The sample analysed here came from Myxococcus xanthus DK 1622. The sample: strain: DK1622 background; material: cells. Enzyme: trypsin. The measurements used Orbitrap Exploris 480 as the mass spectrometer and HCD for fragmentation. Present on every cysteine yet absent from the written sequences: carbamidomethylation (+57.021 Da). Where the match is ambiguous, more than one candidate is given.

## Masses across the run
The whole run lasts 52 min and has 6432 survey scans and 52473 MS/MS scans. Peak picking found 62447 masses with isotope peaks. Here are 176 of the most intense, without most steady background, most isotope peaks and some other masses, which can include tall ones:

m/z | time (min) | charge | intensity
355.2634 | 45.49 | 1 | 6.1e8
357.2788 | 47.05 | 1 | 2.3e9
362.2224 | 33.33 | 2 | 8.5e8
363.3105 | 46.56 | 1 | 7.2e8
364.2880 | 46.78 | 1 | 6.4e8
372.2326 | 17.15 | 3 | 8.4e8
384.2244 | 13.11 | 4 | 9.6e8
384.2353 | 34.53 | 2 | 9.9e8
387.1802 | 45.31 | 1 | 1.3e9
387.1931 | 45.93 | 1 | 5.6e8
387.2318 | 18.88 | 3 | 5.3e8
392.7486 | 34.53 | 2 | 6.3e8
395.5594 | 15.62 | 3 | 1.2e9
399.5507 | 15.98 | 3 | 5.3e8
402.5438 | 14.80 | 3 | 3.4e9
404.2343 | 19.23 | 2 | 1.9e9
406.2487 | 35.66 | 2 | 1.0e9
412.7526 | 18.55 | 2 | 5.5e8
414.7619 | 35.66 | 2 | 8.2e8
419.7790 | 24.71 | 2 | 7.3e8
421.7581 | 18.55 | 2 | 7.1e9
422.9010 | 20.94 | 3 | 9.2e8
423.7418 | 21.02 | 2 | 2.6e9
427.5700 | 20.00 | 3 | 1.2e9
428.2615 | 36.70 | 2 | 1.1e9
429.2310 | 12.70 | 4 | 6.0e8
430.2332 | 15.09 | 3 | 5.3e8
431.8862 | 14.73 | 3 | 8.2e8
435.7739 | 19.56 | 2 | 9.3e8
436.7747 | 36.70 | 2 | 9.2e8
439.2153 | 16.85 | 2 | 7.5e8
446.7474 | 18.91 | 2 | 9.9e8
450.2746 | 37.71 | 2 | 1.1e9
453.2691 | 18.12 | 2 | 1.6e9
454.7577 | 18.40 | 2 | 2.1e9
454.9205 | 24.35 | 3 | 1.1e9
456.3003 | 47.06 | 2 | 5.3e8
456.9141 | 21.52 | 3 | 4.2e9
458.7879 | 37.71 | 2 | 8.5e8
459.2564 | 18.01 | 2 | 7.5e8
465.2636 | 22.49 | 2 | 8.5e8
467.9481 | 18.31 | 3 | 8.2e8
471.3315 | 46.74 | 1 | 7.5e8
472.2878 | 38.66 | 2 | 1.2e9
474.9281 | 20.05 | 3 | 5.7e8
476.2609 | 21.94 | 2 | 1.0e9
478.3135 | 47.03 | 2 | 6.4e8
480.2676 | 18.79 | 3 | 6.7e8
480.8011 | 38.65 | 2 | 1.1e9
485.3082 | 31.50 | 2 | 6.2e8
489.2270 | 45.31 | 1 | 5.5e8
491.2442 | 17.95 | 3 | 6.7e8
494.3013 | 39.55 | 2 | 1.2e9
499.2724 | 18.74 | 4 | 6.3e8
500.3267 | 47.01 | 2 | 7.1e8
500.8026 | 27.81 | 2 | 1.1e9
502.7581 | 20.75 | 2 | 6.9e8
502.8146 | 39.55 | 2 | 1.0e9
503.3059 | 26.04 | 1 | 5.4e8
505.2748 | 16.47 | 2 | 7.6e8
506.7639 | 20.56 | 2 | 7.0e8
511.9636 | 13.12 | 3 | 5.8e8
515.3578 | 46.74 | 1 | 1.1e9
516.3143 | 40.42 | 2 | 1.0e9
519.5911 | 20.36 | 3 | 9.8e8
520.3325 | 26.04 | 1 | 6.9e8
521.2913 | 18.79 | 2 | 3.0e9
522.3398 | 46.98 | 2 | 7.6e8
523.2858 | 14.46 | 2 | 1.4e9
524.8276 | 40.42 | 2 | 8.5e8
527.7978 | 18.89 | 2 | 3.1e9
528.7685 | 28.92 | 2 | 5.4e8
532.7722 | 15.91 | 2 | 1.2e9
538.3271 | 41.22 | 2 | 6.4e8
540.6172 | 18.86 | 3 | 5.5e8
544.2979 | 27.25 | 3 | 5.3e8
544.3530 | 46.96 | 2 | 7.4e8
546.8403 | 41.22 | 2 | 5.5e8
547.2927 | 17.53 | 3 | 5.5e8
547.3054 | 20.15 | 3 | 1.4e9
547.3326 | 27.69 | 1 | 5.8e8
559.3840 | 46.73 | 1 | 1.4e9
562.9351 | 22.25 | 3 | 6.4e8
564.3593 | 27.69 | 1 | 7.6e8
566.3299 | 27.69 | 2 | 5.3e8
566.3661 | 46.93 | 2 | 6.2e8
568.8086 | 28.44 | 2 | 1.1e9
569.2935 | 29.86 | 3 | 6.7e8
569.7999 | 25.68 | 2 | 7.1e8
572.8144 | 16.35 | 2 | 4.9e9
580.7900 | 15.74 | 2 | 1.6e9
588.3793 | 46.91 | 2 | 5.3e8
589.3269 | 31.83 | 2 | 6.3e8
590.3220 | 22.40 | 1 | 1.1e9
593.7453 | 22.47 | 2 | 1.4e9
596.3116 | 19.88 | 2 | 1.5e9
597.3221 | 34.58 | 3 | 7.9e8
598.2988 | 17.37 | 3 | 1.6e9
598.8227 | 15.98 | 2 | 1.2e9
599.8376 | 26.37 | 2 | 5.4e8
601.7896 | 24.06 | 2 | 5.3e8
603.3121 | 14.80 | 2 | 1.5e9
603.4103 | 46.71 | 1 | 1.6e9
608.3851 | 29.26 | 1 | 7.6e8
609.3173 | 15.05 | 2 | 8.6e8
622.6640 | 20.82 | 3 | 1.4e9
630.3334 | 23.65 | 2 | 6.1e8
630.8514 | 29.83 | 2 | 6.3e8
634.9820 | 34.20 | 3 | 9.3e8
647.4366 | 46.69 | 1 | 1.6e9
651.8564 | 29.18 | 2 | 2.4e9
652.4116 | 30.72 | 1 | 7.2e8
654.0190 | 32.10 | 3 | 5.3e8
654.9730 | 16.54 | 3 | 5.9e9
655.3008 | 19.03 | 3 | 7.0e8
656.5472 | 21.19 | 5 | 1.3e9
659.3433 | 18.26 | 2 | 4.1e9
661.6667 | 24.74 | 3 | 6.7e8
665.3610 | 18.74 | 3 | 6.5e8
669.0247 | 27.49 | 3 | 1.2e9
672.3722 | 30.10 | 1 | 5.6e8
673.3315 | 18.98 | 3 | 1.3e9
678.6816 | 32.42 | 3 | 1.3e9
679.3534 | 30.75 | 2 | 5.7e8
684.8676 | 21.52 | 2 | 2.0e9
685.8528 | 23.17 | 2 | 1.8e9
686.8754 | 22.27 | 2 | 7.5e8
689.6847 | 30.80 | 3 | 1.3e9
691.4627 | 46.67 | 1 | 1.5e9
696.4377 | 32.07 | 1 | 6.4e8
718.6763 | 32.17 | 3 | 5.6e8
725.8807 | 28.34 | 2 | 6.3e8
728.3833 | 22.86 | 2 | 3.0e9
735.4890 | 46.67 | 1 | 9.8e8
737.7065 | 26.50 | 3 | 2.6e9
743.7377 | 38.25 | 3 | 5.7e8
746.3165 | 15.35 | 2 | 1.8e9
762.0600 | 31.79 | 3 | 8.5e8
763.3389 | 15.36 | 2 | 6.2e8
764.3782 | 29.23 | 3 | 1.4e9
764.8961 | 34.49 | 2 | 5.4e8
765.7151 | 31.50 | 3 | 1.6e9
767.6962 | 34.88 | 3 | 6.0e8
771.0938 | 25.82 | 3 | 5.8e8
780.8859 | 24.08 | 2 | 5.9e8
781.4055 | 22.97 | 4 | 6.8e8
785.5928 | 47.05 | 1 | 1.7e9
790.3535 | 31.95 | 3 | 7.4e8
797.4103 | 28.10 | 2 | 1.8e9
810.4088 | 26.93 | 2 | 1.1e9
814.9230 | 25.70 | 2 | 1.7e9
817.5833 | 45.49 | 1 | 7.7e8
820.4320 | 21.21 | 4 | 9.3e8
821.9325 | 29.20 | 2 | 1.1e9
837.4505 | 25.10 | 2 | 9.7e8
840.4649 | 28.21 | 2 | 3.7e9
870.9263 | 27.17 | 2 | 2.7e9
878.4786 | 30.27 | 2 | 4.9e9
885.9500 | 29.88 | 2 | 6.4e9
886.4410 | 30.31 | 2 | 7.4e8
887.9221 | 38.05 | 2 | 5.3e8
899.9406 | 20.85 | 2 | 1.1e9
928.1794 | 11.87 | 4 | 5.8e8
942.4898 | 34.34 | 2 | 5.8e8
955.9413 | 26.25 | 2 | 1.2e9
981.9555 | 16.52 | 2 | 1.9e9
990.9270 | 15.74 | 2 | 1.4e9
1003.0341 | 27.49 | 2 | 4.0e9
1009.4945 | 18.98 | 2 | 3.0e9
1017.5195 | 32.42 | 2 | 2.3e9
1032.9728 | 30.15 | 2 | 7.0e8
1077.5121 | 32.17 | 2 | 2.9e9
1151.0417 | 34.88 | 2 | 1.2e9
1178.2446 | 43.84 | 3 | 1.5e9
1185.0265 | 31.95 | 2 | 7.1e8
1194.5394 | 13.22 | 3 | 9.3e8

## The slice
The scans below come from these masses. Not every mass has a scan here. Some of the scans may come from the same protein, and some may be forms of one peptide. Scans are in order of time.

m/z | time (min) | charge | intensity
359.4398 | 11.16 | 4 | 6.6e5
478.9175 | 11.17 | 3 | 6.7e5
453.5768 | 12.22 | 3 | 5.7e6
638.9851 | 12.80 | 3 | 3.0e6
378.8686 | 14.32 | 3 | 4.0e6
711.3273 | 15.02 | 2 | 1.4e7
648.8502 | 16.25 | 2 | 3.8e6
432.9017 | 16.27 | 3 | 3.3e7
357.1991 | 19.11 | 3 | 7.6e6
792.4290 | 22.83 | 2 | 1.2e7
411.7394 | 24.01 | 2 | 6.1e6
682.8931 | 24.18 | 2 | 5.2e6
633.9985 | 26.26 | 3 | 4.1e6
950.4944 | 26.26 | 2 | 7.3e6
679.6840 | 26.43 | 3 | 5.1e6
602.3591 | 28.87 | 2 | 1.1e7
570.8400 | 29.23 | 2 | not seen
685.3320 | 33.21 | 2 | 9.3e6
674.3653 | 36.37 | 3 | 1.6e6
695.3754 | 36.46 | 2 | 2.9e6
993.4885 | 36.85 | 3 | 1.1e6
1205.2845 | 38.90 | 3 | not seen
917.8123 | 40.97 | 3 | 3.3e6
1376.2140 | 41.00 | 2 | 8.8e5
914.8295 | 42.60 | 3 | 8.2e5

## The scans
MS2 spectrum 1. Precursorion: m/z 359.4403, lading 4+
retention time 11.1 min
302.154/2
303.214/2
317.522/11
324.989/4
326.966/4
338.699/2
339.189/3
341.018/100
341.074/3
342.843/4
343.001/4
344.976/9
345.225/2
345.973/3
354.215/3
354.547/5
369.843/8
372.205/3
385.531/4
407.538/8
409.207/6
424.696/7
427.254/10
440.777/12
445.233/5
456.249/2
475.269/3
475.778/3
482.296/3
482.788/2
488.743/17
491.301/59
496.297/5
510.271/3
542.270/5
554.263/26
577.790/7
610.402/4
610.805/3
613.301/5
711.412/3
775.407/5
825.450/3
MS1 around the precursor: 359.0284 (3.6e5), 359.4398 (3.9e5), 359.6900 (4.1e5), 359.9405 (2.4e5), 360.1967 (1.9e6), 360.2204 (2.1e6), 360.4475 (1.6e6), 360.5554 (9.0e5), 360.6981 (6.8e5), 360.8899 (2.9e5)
Peak assignments:
| m/z | ion |
|---|---|
| 475.27 | y4 |
| 424.70 | y7²⁺ |
| 488.74 | y8²⁺ |
| 554.26 | y9²⁺ |
| 369.84 | y9³⁺ |
| 610.81 | y10²⁺ |
| 407.54 | y10³⁺ |
| 445.23 | y11³⁺ |
Candidate: TLIMKEEDSGRR
How sure: 99%
Source protein: Adenylate/guanylate cyclase domain protein (MXAN_4188, Q1D4R0)

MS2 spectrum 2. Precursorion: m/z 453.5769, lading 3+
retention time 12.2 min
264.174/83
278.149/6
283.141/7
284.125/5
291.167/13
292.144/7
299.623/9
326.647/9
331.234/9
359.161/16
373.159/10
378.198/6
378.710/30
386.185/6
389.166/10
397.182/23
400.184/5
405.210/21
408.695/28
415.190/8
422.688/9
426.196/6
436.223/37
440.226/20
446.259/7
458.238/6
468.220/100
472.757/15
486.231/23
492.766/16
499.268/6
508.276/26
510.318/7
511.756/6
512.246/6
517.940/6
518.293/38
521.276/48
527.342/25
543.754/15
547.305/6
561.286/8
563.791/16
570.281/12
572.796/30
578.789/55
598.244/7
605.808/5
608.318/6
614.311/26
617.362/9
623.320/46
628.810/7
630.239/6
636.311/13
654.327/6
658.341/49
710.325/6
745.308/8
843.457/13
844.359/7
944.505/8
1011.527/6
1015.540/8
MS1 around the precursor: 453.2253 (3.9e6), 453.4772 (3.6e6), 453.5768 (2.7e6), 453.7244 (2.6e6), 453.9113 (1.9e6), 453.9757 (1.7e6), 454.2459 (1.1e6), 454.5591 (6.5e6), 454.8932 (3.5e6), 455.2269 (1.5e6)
Peak assignments:
| m/z | ion |
|---|---|
| 331.23 | y3 |
| 446.26 | y4 |
| 561.29 | y5 |
| 658.34 | y6 |
| 843.46 | y8 |
| 944.51 | y9 |
| 472.76 | y9²⁺ |
| 1015.54 | y10 |
| 508.28 | y10²⁺ |
| 572.80 | y11²⁺ |
| 623.32 | y12²⁺ |
| 499.27 | y10-H2O²⁺ |
| 563.79 | y11-H2O²⁺ |
| 614.31 | y12-H2O²⁺ |
Candidate: LTEATGKPDDALK
How sure: 99%
Source protein: Adenylate/guanylate cyclase domain protein (MXAN_4188, Q1D4R0)
Probable co-eluting peptide: GKHCDFVINSGK [z=3] - y3 291.17, y4 405.21, y5 518.29, b5 598.24, y6 617.36, b6 745.31

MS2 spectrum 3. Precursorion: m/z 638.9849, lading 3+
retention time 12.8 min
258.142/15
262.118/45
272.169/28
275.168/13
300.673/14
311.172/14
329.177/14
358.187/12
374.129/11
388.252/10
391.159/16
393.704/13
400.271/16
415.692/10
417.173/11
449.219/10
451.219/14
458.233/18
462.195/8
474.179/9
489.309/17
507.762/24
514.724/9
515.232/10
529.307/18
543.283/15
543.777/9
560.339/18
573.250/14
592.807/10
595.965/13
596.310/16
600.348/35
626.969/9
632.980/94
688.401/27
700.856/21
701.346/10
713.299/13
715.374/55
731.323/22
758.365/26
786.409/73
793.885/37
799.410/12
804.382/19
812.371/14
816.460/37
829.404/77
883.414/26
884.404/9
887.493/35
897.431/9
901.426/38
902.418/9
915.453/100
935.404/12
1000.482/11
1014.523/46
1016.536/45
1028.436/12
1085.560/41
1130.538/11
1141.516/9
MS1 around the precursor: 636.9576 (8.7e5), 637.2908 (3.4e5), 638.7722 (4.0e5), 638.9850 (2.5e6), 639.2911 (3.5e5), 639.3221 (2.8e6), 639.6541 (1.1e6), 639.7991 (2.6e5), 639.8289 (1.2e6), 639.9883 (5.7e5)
Peak assignments: nothing assigned
Candidate: unassigned
Several fragments fit a peptide of similar m/z: FNEAQQATIQK [z=2] - b2 262.12, b3 391.16, b4 462.20, y5 560.34, y6 688.40, y7 816.46, y8 887.49, y9 1016.54

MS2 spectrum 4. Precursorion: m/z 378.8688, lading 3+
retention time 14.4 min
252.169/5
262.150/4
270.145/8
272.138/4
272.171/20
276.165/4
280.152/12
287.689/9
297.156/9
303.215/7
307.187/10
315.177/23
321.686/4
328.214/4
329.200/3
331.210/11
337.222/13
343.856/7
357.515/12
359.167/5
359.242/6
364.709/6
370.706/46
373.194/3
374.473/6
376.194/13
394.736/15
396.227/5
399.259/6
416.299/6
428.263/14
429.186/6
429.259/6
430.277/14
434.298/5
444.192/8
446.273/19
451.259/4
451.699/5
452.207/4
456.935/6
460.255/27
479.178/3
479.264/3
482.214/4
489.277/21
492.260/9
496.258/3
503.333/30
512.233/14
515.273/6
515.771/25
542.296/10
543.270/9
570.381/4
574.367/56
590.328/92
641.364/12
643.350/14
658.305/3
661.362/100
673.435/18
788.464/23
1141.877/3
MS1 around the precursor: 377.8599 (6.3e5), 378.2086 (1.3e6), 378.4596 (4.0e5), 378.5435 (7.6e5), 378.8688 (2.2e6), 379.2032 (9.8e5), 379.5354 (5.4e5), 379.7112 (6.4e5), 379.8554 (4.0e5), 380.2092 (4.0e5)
Peak assignments:
| m/z | ion |
|---|---|
| 303.22 | y2 |
| 416.30 | y3 |
| 503.33 | y4 |
| 252.17 | y4²⁺ |
| 574.37 | y5 |
| 287.69 | y5²⁺ |
| 673.44 | y6 |
| 337.22 | y6²⁺ |
| 788.46 | y7 |
| 394.74 | y7²⁺ |
| 460.26 | y8²⁺ |
| 328.21 | y6-H2O²⁺ |
| 515.77 | y9-NH3²⁺ |
| 373.19 | precursor-NH3³⁺ |
Candidate: SQMDVASLKR
How sure: 99%
Source protein: Non-ribosomal peptide synthetase (mchB, Q1D517)

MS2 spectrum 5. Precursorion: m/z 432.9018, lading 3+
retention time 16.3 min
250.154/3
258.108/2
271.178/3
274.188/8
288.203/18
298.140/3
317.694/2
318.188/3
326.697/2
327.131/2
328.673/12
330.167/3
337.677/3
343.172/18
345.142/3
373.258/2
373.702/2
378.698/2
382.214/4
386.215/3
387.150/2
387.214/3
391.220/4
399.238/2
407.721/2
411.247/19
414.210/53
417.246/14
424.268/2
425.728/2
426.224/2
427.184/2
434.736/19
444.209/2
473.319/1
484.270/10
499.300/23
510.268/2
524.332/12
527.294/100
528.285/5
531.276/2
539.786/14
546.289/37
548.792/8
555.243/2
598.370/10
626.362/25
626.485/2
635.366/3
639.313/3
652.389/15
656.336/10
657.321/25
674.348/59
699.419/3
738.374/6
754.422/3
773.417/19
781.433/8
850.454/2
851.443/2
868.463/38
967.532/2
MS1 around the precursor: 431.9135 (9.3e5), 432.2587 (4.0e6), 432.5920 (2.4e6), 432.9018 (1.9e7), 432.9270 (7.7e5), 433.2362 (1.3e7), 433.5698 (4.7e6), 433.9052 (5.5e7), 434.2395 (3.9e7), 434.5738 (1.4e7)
Peak assignments:
| m/z | ion |
|---|---|
| 274.19 | y2 |
| 411.25 | y3 |
| 524.33 | y4 |
| 652.39 | y5 |
| 326.70 | y5²⁺ |
| 781.43 | y6 |
| 391.22 | y6²⁺ |
| 868.46 | y7 |
| 434.74 | y7²⁺ |
| 967.53 | y8 |
| 484.27 | y8²⁺ |
| 548.79 | y9²⁺ |
| 330.17 | b3 |
| 635.37 | y5-NH3 |
| 318.19 | y5-NH3²⁺ |
| 382.21 | y6-H2O²⁺ |
| 850.45 | y7-H2O |
| 851.44 | y7-NH3 |
| 425.73 | y7-H2O²⁺ |
| 426.22 | y7-NH3²⁺ |
| 539.79 | y9-H2O²⁺ |
| 327.13 | internal SEQ-H2O |
| 345.14 | internal SEQ |
| 444.21 | internal VSEQ |
Candidate: TVEVSEQIHVR
How sure: 99%
Source protein: Adenylate/guanylate cyclase domain protein (MXAN_4188, Q1D4R0)

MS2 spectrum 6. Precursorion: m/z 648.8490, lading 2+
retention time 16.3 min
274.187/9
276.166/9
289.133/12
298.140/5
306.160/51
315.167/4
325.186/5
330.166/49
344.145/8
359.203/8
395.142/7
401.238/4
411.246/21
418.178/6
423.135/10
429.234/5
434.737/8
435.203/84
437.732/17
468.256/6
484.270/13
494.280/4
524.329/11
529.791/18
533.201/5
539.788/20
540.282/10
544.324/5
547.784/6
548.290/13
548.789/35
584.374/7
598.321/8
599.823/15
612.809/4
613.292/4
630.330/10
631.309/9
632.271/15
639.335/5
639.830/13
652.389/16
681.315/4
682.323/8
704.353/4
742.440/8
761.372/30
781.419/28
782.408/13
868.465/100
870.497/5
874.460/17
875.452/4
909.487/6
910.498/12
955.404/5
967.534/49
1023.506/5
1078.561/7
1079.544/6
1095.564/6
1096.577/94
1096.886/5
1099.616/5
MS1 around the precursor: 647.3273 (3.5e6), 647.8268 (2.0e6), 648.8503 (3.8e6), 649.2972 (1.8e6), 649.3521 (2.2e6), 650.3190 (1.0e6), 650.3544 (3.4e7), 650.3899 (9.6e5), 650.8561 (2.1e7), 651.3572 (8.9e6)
The same neutral mass as scan 5, at another charge and at about the same time. Shared peaks include scan 5's y4, y5, y6, y7, y7²⁺, y8, y8²⁺ and y9²⁺.
Peak assignments:
| m/z | ion |
|---|---|
| 274.19 | y2 |
| 411.25 | y3 |
| 524.33 | y4 |
| 652.39 | y5 |
| 781.42 | y6 |
| 868.47 | y7 |
| 434.74 | y7²⁺ |
| 967.53 | y8 |
| 484.27 | y8²⁺ |
| 1096.58 | y9 |
| 548.79 | y9²⁺ |
| 598.32 | y10²⁺ |
| 330.17 | b3 |
| 429.23 | b4 |
| 1023.51 | b9 |
| 1078.56 | y9-H2O |
| 1079.54 | y9-NH3 |
| 539.79 | y9-H2O²⁺ |
| 540.28 | y9-NH3²⁺ |
| 401.24 | a4 |
Candidate: TVEVSEQIHVR
How sure: 99%
Source protein: Adenylate/guanylate cyclase domain protein (MXAN_4188, Q1D4R0)

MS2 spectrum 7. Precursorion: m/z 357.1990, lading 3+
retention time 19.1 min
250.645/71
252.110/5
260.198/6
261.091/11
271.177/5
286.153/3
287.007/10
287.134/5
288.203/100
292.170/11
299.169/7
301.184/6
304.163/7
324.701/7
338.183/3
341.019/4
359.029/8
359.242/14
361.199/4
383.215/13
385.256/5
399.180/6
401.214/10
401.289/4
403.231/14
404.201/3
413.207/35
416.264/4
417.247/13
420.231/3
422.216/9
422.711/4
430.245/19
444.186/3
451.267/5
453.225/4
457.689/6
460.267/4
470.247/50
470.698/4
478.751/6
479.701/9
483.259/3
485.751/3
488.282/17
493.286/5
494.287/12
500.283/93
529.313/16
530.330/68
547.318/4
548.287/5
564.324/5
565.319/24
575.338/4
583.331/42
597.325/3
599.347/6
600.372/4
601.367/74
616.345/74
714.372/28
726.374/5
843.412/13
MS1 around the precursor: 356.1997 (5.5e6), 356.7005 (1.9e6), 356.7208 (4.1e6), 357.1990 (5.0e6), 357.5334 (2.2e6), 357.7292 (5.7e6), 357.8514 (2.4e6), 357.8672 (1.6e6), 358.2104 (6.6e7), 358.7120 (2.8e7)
Peak assignments:
| m/z | ion |
|---|---|
| 383.22 | y3 |
| 470.25 | y4 |
| 583.33 | y5 |
| 292.17 | y5²⁺ |
| 714.37 | y6 |
| 843.41 | y7 |
| 422.22 | y7²⁺ |
| 478.75 | y8²⁺ |
| 453.23 | y4-NH3 |
| 565.32 | y5-H2O |
| 413.21 | y7-H2O²⁺ |
| 338.18 | internal LSH |
Candidate: LIEMLSHAR
How sure: 99%
Source protein: Adenylate/guanylate cyclase domain protein (MXAN_4188, Q1D4R0)

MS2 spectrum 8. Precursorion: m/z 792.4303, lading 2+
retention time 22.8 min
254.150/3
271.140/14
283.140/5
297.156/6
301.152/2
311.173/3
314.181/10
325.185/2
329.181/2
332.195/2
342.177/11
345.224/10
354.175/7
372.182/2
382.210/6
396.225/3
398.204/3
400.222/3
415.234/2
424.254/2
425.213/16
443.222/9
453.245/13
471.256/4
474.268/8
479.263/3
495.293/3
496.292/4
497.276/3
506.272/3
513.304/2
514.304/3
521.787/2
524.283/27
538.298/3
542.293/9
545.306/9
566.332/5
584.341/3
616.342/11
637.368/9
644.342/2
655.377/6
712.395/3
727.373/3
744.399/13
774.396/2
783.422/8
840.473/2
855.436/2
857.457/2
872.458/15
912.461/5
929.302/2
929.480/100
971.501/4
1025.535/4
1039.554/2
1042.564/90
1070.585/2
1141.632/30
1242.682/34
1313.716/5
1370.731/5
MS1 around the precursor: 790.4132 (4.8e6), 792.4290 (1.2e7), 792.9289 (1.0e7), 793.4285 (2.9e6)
Peak assignments:
| m/z | ion |
|---|---|
| 345.22 | y3 |
| 474.27 | y4 |
| 545.31 | y5 |
| 616.34 | y6 |
| 744.40 | y7 |
| 872.46 | y8 |
| 929.48 | y9 |
| 1042.56 | y10 |
| 521.79 | y10²⁺ |
| 1141.63 | y11 |
| 1242.68 | y12 |
| 1313.72 | y13 |
| 1370.73 | y14 |
| 271.14 | b4 |
| 342.18 | b5 |
| 443.22 | b6 |
| 542.29 | b7 |
| 655.38 | b8 |
| 712.40 | b9 |
| 1039.55 | b12 |
| 727.37 | y7-NH3 |
| 855.44 | y8-NH3 |
| 912.46 | y9-NH3 |
| 1025.54 | y10-NH3 |
| 425.21 | b6-H2O |
| 524.28 | b7-H2O |
| 637.37 | b8-H2O |
| 314.18 | a5 |
| 783.42 | precursor-H2O²⁺ |
| 301.15 | internal AGAT |
| 329.18 | internal GATV |
Candidate: AAAGATVLGQQAAELGR
How sure: 99%
Source protein: Adenylate/guanylate cyclase domain protein (MXAN_4188, Q1D4R0)

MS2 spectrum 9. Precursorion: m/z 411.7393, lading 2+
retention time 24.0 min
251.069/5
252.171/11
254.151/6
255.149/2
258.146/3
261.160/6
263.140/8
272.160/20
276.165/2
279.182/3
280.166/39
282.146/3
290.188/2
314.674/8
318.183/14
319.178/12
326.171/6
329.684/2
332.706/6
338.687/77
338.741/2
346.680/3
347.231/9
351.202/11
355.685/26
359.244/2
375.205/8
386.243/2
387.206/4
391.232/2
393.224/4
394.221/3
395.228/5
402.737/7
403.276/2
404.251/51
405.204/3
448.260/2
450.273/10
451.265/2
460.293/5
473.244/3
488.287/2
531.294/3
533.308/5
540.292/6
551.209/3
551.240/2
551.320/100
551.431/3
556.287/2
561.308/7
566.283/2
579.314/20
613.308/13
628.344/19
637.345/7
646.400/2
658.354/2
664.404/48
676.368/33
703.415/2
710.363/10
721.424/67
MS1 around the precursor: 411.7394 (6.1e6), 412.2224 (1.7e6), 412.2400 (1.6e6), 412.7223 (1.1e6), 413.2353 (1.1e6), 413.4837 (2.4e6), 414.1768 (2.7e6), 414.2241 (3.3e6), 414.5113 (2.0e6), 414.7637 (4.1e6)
Peak assignments:
| m/z | ion |
|---|---|
| 347.23 | y3 |
| 404.25 | y4 |
| 551.32 | y5 |
| 276.17 | y5²⁺ |
| 664.40 | y6 |
| 332.71 | y6²⁺ |
| 721.42 | y7 |
| 272.16 | b3 |
| 676.37 | b7 |
| 386.24 | y4-H2O |
| 533.31 | y5-H2O |
| 646.40 | y6-H2O |
| 703.42 | y7-H2O |
| 254.15 | b3-H2O |
| 658.35 | b7-H2O |
| 402.74 | precursor-H2O²⁺ |
| 258.15 | internal GIS |
| 261.16 | internal LF |
| 318.18 | internal GLF |
| 375.21 | internal GLFG |
Candidate: TGLFGISK
How sure: 99%
Source protein: Adenylate/guanylate cyclase domain protein (MXAN_4188, Q1D4R0)

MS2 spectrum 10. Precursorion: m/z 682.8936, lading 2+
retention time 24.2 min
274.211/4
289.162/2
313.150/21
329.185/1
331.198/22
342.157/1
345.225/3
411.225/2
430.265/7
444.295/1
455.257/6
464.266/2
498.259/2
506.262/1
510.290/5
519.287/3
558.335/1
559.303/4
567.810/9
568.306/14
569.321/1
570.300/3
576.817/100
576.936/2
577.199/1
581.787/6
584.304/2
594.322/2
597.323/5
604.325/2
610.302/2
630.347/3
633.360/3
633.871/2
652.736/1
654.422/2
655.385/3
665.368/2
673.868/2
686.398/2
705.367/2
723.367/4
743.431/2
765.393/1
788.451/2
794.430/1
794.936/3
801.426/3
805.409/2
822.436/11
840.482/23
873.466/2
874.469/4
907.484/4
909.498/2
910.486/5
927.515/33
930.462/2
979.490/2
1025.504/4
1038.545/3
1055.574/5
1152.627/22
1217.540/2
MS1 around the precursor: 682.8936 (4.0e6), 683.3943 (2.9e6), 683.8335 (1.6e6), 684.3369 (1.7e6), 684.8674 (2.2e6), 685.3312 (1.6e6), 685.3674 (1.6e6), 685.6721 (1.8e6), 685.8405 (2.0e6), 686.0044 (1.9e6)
Peak assignments:
| m/z | ion |
|---|---|
| 331.20 | y3 |
| 430.27 | y4 |
| 559.30 | y5 |
| 630.35 | y6 |
| 743.43 | y7 |
| 840.48 | y8 |
| 927.52 | y9 |
| 464.27 | y9²⁺ |
| 1055.57 | y10 |
| 1152.63 | y11 |
| 576.82 | y11²⁺ |
| 633.36 | y12²⁺ |
| 909.50 | y9-H2O |
| 910.49 | y9-NH3 |
| 455.26 | y9-H2O²⁺ |
| 1038.55 | y10-NH3 |
| 519.29 | y10-H2O²⁺ |
| 567.81 | y11-H2O²⁺ |
| 568.31 | y11-NH3²⁺ |
| 313.15 | internal PQS |
| 411.23 | internal PLAE |
| 510.29 | internal PLAEV |
| 594.32 | internal PQSPLA |
Candidate: VLPQSPLAEVPSK
How sure: 99%
Source protein: Membrane protein (MXAN_5864, Q1D022)

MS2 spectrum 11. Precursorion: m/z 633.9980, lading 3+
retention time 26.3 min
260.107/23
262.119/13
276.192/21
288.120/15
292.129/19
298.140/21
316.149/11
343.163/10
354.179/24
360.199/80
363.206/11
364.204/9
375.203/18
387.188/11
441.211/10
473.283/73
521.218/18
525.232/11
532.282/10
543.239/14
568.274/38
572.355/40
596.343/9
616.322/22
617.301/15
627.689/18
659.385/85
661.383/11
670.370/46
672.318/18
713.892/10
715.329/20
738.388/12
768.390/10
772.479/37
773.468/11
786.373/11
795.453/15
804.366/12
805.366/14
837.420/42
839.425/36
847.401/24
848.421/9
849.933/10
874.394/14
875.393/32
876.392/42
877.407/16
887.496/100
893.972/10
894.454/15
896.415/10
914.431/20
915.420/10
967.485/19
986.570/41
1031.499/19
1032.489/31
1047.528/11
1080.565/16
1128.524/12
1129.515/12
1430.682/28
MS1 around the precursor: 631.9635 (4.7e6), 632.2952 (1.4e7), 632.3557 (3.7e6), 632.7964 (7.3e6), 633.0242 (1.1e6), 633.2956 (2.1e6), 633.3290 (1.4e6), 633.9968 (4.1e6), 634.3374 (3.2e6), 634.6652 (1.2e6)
Peak assignments:
| m/z | ion |
|---|---|
| 360.20 | y3 |
| 473.28 | y4 |
| 572.36 | y5 |
| 659.39 | y6 |
| 772.48 | y7 |
| 887.50 | y8 |
| 986.57 | y9 |
| 670.37 | y13²⁺ |
| 713.89 | y14²⁺ |
| 316.15 | b3 |
| 387.19 | b4 |
| 715.33 | b8 |
| 786.37 | b9 |
| 914.43 | b10 |
| 1128.52 | b12 |
| 848.42 | y17-H2O²⁺ |
| 298.14 | b3-H2O |
| 543.24 | b6-H2O |
| 896.42 | b10-H2O |
| 288.12 | internal SEA |
| 343.16 | internal QVD |
| 354.18 | internal PGAQ |
| 568.27 | internal PGAQVD |
Candidate: VSEASSPGAQVDLSVLGQR
How sure: 99%
Source protein: Adenylate/guanylate cyclase domain protein (MXAN_4188, Q1D4R0)

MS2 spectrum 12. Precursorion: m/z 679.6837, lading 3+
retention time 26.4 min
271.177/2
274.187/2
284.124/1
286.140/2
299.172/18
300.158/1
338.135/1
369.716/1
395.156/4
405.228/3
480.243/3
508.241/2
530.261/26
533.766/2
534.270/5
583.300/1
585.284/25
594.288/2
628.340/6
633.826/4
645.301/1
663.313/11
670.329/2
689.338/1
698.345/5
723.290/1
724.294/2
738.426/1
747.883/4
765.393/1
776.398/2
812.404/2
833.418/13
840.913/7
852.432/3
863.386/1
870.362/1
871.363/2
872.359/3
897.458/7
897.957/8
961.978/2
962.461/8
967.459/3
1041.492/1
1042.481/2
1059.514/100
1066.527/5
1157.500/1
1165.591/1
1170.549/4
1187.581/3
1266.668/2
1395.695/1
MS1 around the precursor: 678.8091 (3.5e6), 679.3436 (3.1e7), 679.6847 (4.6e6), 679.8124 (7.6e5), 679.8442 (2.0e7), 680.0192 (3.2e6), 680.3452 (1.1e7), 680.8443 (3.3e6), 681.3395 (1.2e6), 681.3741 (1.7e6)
Peak assignments:
| m/z | ion |
|---|---|
| 628.34 | y5 |
| 765.39 | y6 |
| 852.43 | y7 |
| 967.46 | y8 |
| 1066.53 | y9 |
| 533.77 | y9²⁺ |
| 1165.59 | y10 |
| 583.30 | y10²⁺ |
| 633.83 | y11²⁺ |
| 1395.70 | y12 |
| 698.35 | y12²⁺ |
| 747.88 | y13²⁺ |
| 812.40 | y14²⁺ |
| 840.91 | y15²⁺ |
| 897.46 | y16²⁺ |
| 961.98 | y17²⁺ |
| 689.34 | y12-H2O²⁺ |
| 534.27 | y9²⁺ isotope |
| 897.96 | y16²⁺ isotope |
Candidate: IELGEVETVVDSHPEVQR picked at isotope +1
How sure: 99%
Source protein: Non-ribosomal peptide synthetase (mchB, Q1D517)

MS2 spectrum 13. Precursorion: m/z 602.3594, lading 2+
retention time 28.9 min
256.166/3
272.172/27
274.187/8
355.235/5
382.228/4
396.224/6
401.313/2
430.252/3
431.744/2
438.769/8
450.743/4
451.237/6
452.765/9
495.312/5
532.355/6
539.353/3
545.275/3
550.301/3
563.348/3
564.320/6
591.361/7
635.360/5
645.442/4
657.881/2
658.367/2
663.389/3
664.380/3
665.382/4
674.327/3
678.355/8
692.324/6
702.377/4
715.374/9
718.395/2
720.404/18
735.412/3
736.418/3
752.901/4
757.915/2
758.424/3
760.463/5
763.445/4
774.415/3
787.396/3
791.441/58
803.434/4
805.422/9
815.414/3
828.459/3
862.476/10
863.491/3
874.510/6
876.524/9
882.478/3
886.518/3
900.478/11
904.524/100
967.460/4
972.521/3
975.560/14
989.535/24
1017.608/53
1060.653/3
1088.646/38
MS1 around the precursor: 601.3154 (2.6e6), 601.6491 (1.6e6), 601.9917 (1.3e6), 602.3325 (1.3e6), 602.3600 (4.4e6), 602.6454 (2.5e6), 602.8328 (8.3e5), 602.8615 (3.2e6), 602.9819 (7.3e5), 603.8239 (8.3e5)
Peak assignments:
| m/z | ion |
|---|---|
| 355.24 | b3 |
| 591.36 | b5 |
| 720.40 | b6 |
| 791.44 | b7 |
| 396.22 | b7²⁺ |
| 904.52 | b8 |
| 452.77 | b8²⁺ |
| 1017.61 | b9 |
| 1088.65 | b10 |
| 774.42 | b7-NH3 |
| 886.52 | b8-H2O |
| 763.45 | a7 |
| 876.52 | a8 |
| 1060.65 | a10 |
Candidate: LLQVHEALLAP
How sure: 99%
Source protein: Adenylate/guanylate cyclase domain protein (MXAN_4188, Q1D4R0)

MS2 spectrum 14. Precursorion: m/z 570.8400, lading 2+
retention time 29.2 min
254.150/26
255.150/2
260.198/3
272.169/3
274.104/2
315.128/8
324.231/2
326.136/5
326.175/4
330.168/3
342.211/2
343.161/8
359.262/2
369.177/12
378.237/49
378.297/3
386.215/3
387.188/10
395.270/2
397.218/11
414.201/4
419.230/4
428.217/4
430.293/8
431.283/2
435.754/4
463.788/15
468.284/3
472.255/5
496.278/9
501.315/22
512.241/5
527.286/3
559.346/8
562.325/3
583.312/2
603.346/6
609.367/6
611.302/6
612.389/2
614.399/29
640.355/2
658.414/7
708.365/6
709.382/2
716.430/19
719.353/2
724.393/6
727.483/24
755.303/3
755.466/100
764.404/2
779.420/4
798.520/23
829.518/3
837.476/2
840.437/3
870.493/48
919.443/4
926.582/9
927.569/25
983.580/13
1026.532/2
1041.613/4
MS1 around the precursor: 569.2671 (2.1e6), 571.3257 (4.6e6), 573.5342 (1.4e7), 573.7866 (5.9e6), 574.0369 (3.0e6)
Peak assignments:
| m/z | ion |
|---|---|
| 501.32 | y5 |
| 614.40 | y6 |
| 727.48 | y7 |
| 798.52 | y8 |
| 927.57 | y9 |
| 1041.61 | y10 |
| 343.16 | b3 |
| 414.20 | b4 |
| 527.29 | b5 |
| 640.36 | b6 |
| 342.21 | y3-NH3 |
| 326.14 | b3-NH3 |
| 562.33 | precursor-NH3²⁺ |
| 315.13 | internal NEA |
| 428.22 | internal NEAL |
Candidate: VNEALIAALAR
How sure: 99%
Source protein: Non-ribosomal peptide synthetase (mchB, Q1D517)

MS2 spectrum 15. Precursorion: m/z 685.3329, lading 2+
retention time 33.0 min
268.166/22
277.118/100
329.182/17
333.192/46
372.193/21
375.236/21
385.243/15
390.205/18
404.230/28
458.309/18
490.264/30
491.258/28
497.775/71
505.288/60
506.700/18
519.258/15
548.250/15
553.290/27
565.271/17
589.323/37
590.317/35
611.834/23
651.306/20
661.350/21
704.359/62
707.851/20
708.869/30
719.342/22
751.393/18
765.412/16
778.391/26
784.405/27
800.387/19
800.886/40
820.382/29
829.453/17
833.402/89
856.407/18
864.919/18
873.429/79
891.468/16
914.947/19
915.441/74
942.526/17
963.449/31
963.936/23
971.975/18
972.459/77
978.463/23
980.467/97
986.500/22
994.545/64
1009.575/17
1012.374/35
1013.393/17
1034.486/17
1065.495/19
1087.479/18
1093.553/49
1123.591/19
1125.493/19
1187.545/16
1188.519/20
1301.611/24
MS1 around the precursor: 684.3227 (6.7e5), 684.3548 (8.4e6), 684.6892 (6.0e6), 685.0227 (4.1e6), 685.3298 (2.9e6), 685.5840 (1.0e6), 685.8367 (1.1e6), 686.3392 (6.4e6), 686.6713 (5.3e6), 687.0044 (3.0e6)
Peak assignments:
| m/z | ion |
|---|---|
| 375.24 | y3 |
| 490.26 | y4 |
| 704.36 | y6 |
| 833.40 | y7 |
| 980.47 | y8 |
| 1093.55 | y9 |
| 277.12 | b2 |
| 390.21 | b3 |
| 963.45 | y8-NH3 |
| 372.19 | b3-H2O |
| 519.26 | b4-H2O |
Candidate: EFLFEDVDLSR
How sure: 99%
Source protein: Non-ribosomal peptide synthetase (mchB, Q1D517)
Probable co-eluting peptide: MMGHDLPDDLYGAVVEPLGHVSAASR [z=4] - y5 491.26, y8 784.41, y10 994.55, y11 1123.59

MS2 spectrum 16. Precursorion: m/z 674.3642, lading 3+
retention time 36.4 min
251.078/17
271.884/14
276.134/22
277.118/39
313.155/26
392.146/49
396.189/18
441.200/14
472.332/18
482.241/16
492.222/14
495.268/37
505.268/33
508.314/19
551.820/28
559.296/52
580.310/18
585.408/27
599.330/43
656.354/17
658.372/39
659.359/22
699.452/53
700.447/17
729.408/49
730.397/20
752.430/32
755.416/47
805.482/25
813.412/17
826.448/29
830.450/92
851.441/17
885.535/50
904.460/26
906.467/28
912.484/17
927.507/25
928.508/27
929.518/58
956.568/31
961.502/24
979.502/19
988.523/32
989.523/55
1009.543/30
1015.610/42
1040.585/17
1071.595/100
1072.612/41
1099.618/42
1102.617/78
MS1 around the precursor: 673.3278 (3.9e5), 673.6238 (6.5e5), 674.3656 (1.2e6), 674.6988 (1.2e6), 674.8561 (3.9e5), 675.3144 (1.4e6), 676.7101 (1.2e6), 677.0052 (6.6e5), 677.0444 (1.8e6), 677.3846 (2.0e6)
Peak assignments:
| m/z | ion |
|---|---|
| 559.30 | y4 |
| 658.37 | y5 |
| 729.41 | y6 |
| 830.45 | y7 |
| 929.52 | y8 |
| 1099.62 | y10 |
| 396.19 | b3 |
| 851.44 | b8 |
| 979.50 | b10 |
| 813.41 | y7-NH3 |
| 912.48 | y8-NH3 |
| 904.46 | b9-H2O |
Candidate: TFFASPTVAGLVTAVQQQR
How sure: 99%
Source protein: Non-ribosomal peptide synthetase (mchB, Q1D517)
Probable co-eluting peptide: FEDAWNLLIAR [z=2] - b2 277.12, b3 392.15, y5 585.41, y6 699.45, y7 885.54, y8 956.57, y9 1071.60

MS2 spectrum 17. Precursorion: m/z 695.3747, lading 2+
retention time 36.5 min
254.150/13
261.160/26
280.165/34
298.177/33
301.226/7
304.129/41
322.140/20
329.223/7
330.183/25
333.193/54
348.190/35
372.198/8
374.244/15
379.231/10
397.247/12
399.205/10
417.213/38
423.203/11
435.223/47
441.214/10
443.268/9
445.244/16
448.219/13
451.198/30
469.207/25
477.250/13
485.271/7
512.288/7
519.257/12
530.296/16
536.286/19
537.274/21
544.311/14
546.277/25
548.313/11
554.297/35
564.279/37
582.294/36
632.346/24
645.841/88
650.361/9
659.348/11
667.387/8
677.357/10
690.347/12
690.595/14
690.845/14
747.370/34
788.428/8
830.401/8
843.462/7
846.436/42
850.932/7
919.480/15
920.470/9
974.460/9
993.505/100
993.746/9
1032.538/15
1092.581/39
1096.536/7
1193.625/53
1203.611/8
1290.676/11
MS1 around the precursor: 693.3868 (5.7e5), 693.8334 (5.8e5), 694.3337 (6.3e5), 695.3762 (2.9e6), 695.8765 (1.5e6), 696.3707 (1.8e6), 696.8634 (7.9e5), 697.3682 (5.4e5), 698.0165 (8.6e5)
Peak assignments:
| m/z | ion |
|---|---|
| 333.19 | y2 |
| 448.22 | y3 |
| 632.35 | y5 |
| 747.37 | y6 |
| 846.44 | y7 |
| 993.51 | y8 |
| 1092.58 | y9 |
| 1193.63 | y10 |
| 1290.68 | y11 |
| 645.84 | y11²⁺ |
| 298.18 | b3 |
| 397.25 | b4 |
| 544.31 | b5 |
| 280.17 | b3-H2O |
| 379.23 | b4-H2O |
| 330.18 | internal TVF-H2O |
| 348.19 | internal TVF |
| 445.24 | internal PTVF |
Candidate: VPTVFVDALDWK
How sure: 99%
Source protein: Non-ribosomal peptide synthetase (mchB, Q1D517)

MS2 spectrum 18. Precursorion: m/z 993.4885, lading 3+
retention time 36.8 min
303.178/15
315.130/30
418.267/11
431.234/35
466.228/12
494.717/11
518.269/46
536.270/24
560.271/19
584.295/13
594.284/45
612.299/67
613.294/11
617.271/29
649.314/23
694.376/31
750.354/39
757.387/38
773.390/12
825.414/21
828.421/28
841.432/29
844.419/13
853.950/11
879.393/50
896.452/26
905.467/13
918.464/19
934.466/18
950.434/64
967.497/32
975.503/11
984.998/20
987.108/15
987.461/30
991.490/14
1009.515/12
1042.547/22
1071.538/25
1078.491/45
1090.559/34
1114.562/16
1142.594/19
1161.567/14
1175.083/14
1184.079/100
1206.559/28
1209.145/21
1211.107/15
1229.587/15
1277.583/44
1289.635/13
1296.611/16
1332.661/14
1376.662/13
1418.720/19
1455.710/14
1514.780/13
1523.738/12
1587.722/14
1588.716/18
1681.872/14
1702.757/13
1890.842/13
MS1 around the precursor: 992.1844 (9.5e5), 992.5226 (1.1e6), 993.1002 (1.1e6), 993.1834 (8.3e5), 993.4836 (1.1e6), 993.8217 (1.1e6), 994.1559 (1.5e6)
Peak assignments:
| m/z | ion |
|---|---|
| 303.18 | y3 |
| 431.23 | y5 |
| 518.27 | y6 |
| 649.31 | y7 |
| 750.35 | y8 |
| 879.39 | y9 |
| 950.43 | y10 |
| 1078.49 | y11 |
| 1206.56 | y12 |
| 1277.58 | y13 |
| 1376.66 | y14 |
| 1523.74 | y15 |
| 1184.08 | y24²⁺ |
| 1332.66 | y27²⁺ |
| 315.13 | b3 |
| 612.30 | b6 |
| 905.47 | b9 |
| 1455.71 | b15 |
| 1175.08 | y24-H2O²⁺ |
| 594.28 | b6-H2O |
| 1296.61 | b13-NH3 |
| 987.46 | precursor-H2O³⁺ |
Candidate: GEQPSLPPVTGSYAAFVAQQAETMSGAAGR
How sure: 90%
Source protein: Non-ribosomal peptide synthetase (mchB, Q1D517)
Probable co-eluting peptide: M[Oxidation]QQNVNQQVGMDGGDEDFAAMFEASLK [z=3] - y4 418.27, b5 617.27, y6 694.38, y7 825.41, y8 896.45, y9 967.50, y10 1114.56, y11 1229.59

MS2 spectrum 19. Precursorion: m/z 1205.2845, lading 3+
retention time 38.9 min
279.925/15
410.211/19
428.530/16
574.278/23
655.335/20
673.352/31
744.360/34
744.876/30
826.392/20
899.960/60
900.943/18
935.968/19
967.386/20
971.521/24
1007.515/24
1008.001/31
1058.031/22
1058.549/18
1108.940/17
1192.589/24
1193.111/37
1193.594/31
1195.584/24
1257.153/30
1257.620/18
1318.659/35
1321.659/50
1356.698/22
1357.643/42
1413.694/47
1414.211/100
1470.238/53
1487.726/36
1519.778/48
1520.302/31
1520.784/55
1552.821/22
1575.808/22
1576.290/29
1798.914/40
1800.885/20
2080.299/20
Peak assignments:
| m/z | ion |
|---|---|
| 826.39 | y6 |
| 1487.73 | y11 |
| 744.36 | y11²⁺ |
| 1798.91 | y14 |
| 899.96 | y14²⁺ |
| 1007.52 | y17²⁺ |
| 1058.03 | y18²⁺ |
| 1192.59 | y21²⁺ |
| 1356.70 | y24²⁺ |
| 1413.69 | y25²⁺ |
| 1470.24 | y26²⁺ |
| 1519.78 | y27²⁺ |
| 574.28 | b6 |
| 673.35 | b7 |
| 971.52 | b10 |
| 655.34 | b7-H2O |
Candidate: VASSTQVINAEQGLVTGSAPLTPIQHWFFDQNR picked at isotope +2
How sure: 90%
Source protein: Non-ribosomal peptide synthetase (mchB, Q1D517)

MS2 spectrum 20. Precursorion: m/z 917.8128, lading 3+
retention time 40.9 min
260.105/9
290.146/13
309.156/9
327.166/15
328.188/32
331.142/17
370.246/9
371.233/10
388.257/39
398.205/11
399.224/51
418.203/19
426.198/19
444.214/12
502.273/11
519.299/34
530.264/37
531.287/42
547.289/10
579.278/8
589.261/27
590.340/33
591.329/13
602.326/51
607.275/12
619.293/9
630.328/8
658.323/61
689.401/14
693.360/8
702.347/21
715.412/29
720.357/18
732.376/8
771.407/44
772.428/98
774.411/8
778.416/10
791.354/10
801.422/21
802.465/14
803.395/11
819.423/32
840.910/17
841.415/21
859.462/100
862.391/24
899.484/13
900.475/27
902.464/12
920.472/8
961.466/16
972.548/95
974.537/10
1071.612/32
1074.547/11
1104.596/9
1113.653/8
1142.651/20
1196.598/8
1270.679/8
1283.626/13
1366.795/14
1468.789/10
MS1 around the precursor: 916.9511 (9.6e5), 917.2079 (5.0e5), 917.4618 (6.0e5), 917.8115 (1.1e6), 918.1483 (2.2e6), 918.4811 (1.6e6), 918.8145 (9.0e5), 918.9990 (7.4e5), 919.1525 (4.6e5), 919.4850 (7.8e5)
Peak assignments:
| m/z | ion |
|---|---|
| 290.15 | y2 |
| 418.20 | y3 |
| 531.29 | y4 |
| 602.33 | y5 |
| 715.41 | y6 |
| 772.43 | y7 |
| 859.46 | y8 |
| 972.55 | y9 |
| 1071.61 | y10 |
| 1142.65 | y11 |
| 1468.79 | y14 |
| 778.42 | y15²⁺ |
| 444.21 | b5 |
| 607.28 | b6 |
| 720.36 | b7 |
| 819.42 | b8 |
| 920.47 | b9 |
| 1196.60 | b11 |
| 1283.63 | b12 |
| 426.20 | b5-H2O |
| 589.26 | b6-H2O |
| 702.35 | b7-H2O |
| 801.42 | b8-H2O |
| 902.46 | b9-H2O |
| 579.28 | a6 |
| 309.16 | internal PTQ-H2O |
| 327.17 | internal PTQ |
| 398.21 | internal PTQA |
Candidate: SIGDAYLVTFESPTQAVLSGIAIQDR
How sure: 99%
Source protein: Adenylate/guanylate cyclase domain protein (MXAN_4188, Q1D4R0)

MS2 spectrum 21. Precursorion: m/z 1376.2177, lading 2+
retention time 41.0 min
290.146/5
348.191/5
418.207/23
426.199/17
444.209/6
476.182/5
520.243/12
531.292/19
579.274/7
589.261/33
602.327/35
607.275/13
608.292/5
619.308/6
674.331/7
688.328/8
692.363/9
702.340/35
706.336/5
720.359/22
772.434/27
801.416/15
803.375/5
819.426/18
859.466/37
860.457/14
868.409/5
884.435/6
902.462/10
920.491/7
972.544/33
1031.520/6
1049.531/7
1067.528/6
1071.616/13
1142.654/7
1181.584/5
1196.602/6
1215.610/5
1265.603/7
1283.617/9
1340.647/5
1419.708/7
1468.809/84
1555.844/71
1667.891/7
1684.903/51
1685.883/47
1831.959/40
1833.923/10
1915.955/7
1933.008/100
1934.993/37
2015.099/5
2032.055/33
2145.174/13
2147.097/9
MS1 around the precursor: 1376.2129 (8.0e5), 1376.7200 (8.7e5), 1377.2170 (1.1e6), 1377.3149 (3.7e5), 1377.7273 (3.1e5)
The same neutral mass as scan 20, in a different charge state and at about the same time. Shared peaks include scan 20's y4, y5, y7, y8, y9, y10, y11 and y14.
Peak assignments:
| m/z | ion |
|---|---|
| 290.15 | y2 |
| 418.21 | y3 |
| 531.29 | y4 |
| 602.33 | y5 |
| 772.43 | y7 |
| 859.47 | y8 |
| 972.54 | y9 |
| 1071.62 | y10 |
| 1142.65 | y11 |
| 1468.81 | y14 |
| 1555.84 | y15 |
| 1684.90 | y16 |
| 1831.96 | y17 |
| 1933.01 | y18 |
| 2032.06 | y19 |
| 2145.17 | y20 |
| 444.21 | b5 |
| 607.28 | b6 |
| 720.36 | b7 |
| 819.43 | b8 |
| 1196.60 | b11 |
| 1283.62 | b12 |
| 1915.96 | y18-NH3 |
| 426.20 | b5-H2O |
| 589.26 | b6-H2O |
| 702.34 | b7-H2O |
| 801.42 | b8-H2O |
| 902.46 | b9-H2O |
| 1049.53 | b10-H2O |
| 1265.60 | b12-H2O |
| 692.36 | a7 |
| 348.19 | internal AYL |
Candidate: SIGDAYLVTFESPTQAVLSGIAIQDR
How sure: 99%
Source protein: Adenylate/guanylate cyclase domain protein (MXAN_4188, Q1D4R0)

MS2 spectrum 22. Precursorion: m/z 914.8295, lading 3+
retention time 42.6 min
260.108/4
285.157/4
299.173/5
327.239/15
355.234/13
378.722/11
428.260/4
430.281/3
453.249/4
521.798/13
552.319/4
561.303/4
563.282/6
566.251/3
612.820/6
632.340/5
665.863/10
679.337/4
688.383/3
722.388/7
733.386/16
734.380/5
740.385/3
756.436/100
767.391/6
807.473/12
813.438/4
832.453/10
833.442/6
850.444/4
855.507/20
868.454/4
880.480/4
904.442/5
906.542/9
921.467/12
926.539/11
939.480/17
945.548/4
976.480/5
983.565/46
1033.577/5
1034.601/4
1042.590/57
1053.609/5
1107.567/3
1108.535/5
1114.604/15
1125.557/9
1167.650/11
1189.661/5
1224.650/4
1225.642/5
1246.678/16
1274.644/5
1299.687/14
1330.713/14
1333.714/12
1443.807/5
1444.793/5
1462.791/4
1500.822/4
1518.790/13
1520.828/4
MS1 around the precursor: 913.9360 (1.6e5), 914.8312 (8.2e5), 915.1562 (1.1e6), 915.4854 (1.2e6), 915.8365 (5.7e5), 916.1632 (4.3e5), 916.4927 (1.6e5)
Peak assignments:
| m/z | ion |
|---|---|
| 430.28 | y4 |
| 756.44 | y7 |
| 378.72 | y7²⁺ |
| 855.51 | y8 |
| 428.26 | y8²⁺ |
| 926.54 | y9 |
| 983.57 | y10 |
| 1114.60 | y11 |
| 1299.69 | y13 |
| 355.23 | b4 |
| 807.47 | b9 |
| 906.54 | b10 |
| 1053.61 | b11 |
| 1167.65 | b12 |
| 1330.71 | b13 |
| 1443.81 | b14 |
| 1500.82 | b15 |
| 1224.65 | y12-H2O |
| 1225.64 | y12-NH3 |
| 327.24 | a4 |
| 260.11 | internal QM |
| 285.16 | internal QGV |
| 299.17 | internal LGQ |
| 453.25 | internal PNAGI |
Candidate: LGAIPNAGIVFNYLGQMGAVPTQGVVR
How sure: 99%
Source protein: Non-ribosomal peptide synthetase (mchB, Q1D517)

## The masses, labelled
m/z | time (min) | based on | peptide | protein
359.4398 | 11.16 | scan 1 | TLIMKEEDSGRR | Adenylate/guanylate cyclase domain protein (Q1D4R0)
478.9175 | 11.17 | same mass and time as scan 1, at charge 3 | TLIMKEEDSGRR | Adenylate/guanylate cyclase domain protein (Q1D4R0)
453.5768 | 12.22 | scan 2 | LTEATGKPDDALK | Adenylate/guanylate cyclase domain protein (Q1D4R0)
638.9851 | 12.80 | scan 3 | not assigned | -
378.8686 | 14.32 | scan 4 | SQMDVASLKR | mchB
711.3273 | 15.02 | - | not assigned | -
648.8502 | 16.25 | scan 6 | TVEVSEQIHVR | Adenylate/guanylate cyclase domain protein (Q1D4R0)
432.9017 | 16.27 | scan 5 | TVEVSEQIHVR | Adenylate/guanylate cyclase domain protein (Q1D4R0)
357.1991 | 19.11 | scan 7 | LIEMLSHAR | Adenylate/guanylate cyclase domain protein (Q1D4R0)
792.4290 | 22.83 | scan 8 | AAAGATVLGQQAAELGR | Adenylate/guanylate cyclase domain protein (Q1D4R0)
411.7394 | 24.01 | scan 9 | TGLFGISK | Adenylate/guanylate cyclase domain protein (Q1D4R0)
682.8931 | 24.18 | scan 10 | VLPQSPLAEVPSK | Membrane protein (Q1D022)
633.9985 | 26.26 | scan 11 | VSEASSPGAQVDLSVLGQR | Adenylate/guanylate cyclase domain protein (Q1D4R0)
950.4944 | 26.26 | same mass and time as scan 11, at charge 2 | VSEASSPGAQVDLSVLGQR | Adenylate/guanylate cyclase domain protein (Q1D4R0)
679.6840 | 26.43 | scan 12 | IELGEVETVVDSHPEVQR picked at isotope +1 | mchB
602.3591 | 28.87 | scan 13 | LLQVHEALLAP | Adenylate/guanylate cyclase domain protein (Q1D4R0)
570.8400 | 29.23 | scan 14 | VNEALIAALAR | mchB
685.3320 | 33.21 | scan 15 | EFLFEDVDLSR | mchB
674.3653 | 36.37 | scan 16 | TFFASPTVAGLVTAVQQQR | mchB
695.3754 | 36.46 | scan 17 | VPTVFVDALDWK | mchB
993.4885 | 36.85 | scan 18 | GEQPSLPPVTGSYAAFVAQQAETMSGAAGR | mchB
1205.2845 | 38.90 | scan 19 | VASSTQVINAEQGLVTGSAPLTPIQHWFFDQNR picked at isotope +2 | mchB
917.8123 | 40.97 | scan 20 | SIGDAYLVTFESPTQAVLSGIAIQDR | Adenylate/guanylate cyclase domain protein (Q1D4R0)
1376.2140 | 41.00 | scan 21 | SIGDAYLVTFESPTQAVLSGIAIQDR | Adenylate/guanylate cyclase domain protein (Q1D4R0)
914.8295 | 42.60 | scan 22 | LGAIPNAGIVFNYLGQMGAVPTQGVVR | mchB

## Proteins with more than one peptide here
- Scans 1, 2, 5, 6, 7, 8, 9, 11, 13, 20 and 21: 9 peptides of Adenylate/guanylate cyclase domain protein (MXAN_4188, Q1D4R0). These scans cover residues 49-59, 71-96, 103-113, 220-238, 250-266, 339-350, 357-369, 386-394 and 432-439 of its 456 residues.
- Scans 4, 12, 14, 15, 16, 17, 18, 19 and 22: 9 peptides of Non-ribosomal peptide synthetase (mchB, Q1D517). These scans cover residues 67-76, 190-219, 619-630, 1502-1520, 2401-2418, 2564-2596, 2822-2832, 2853-2863 and 2921-2947 of its 3048 residues.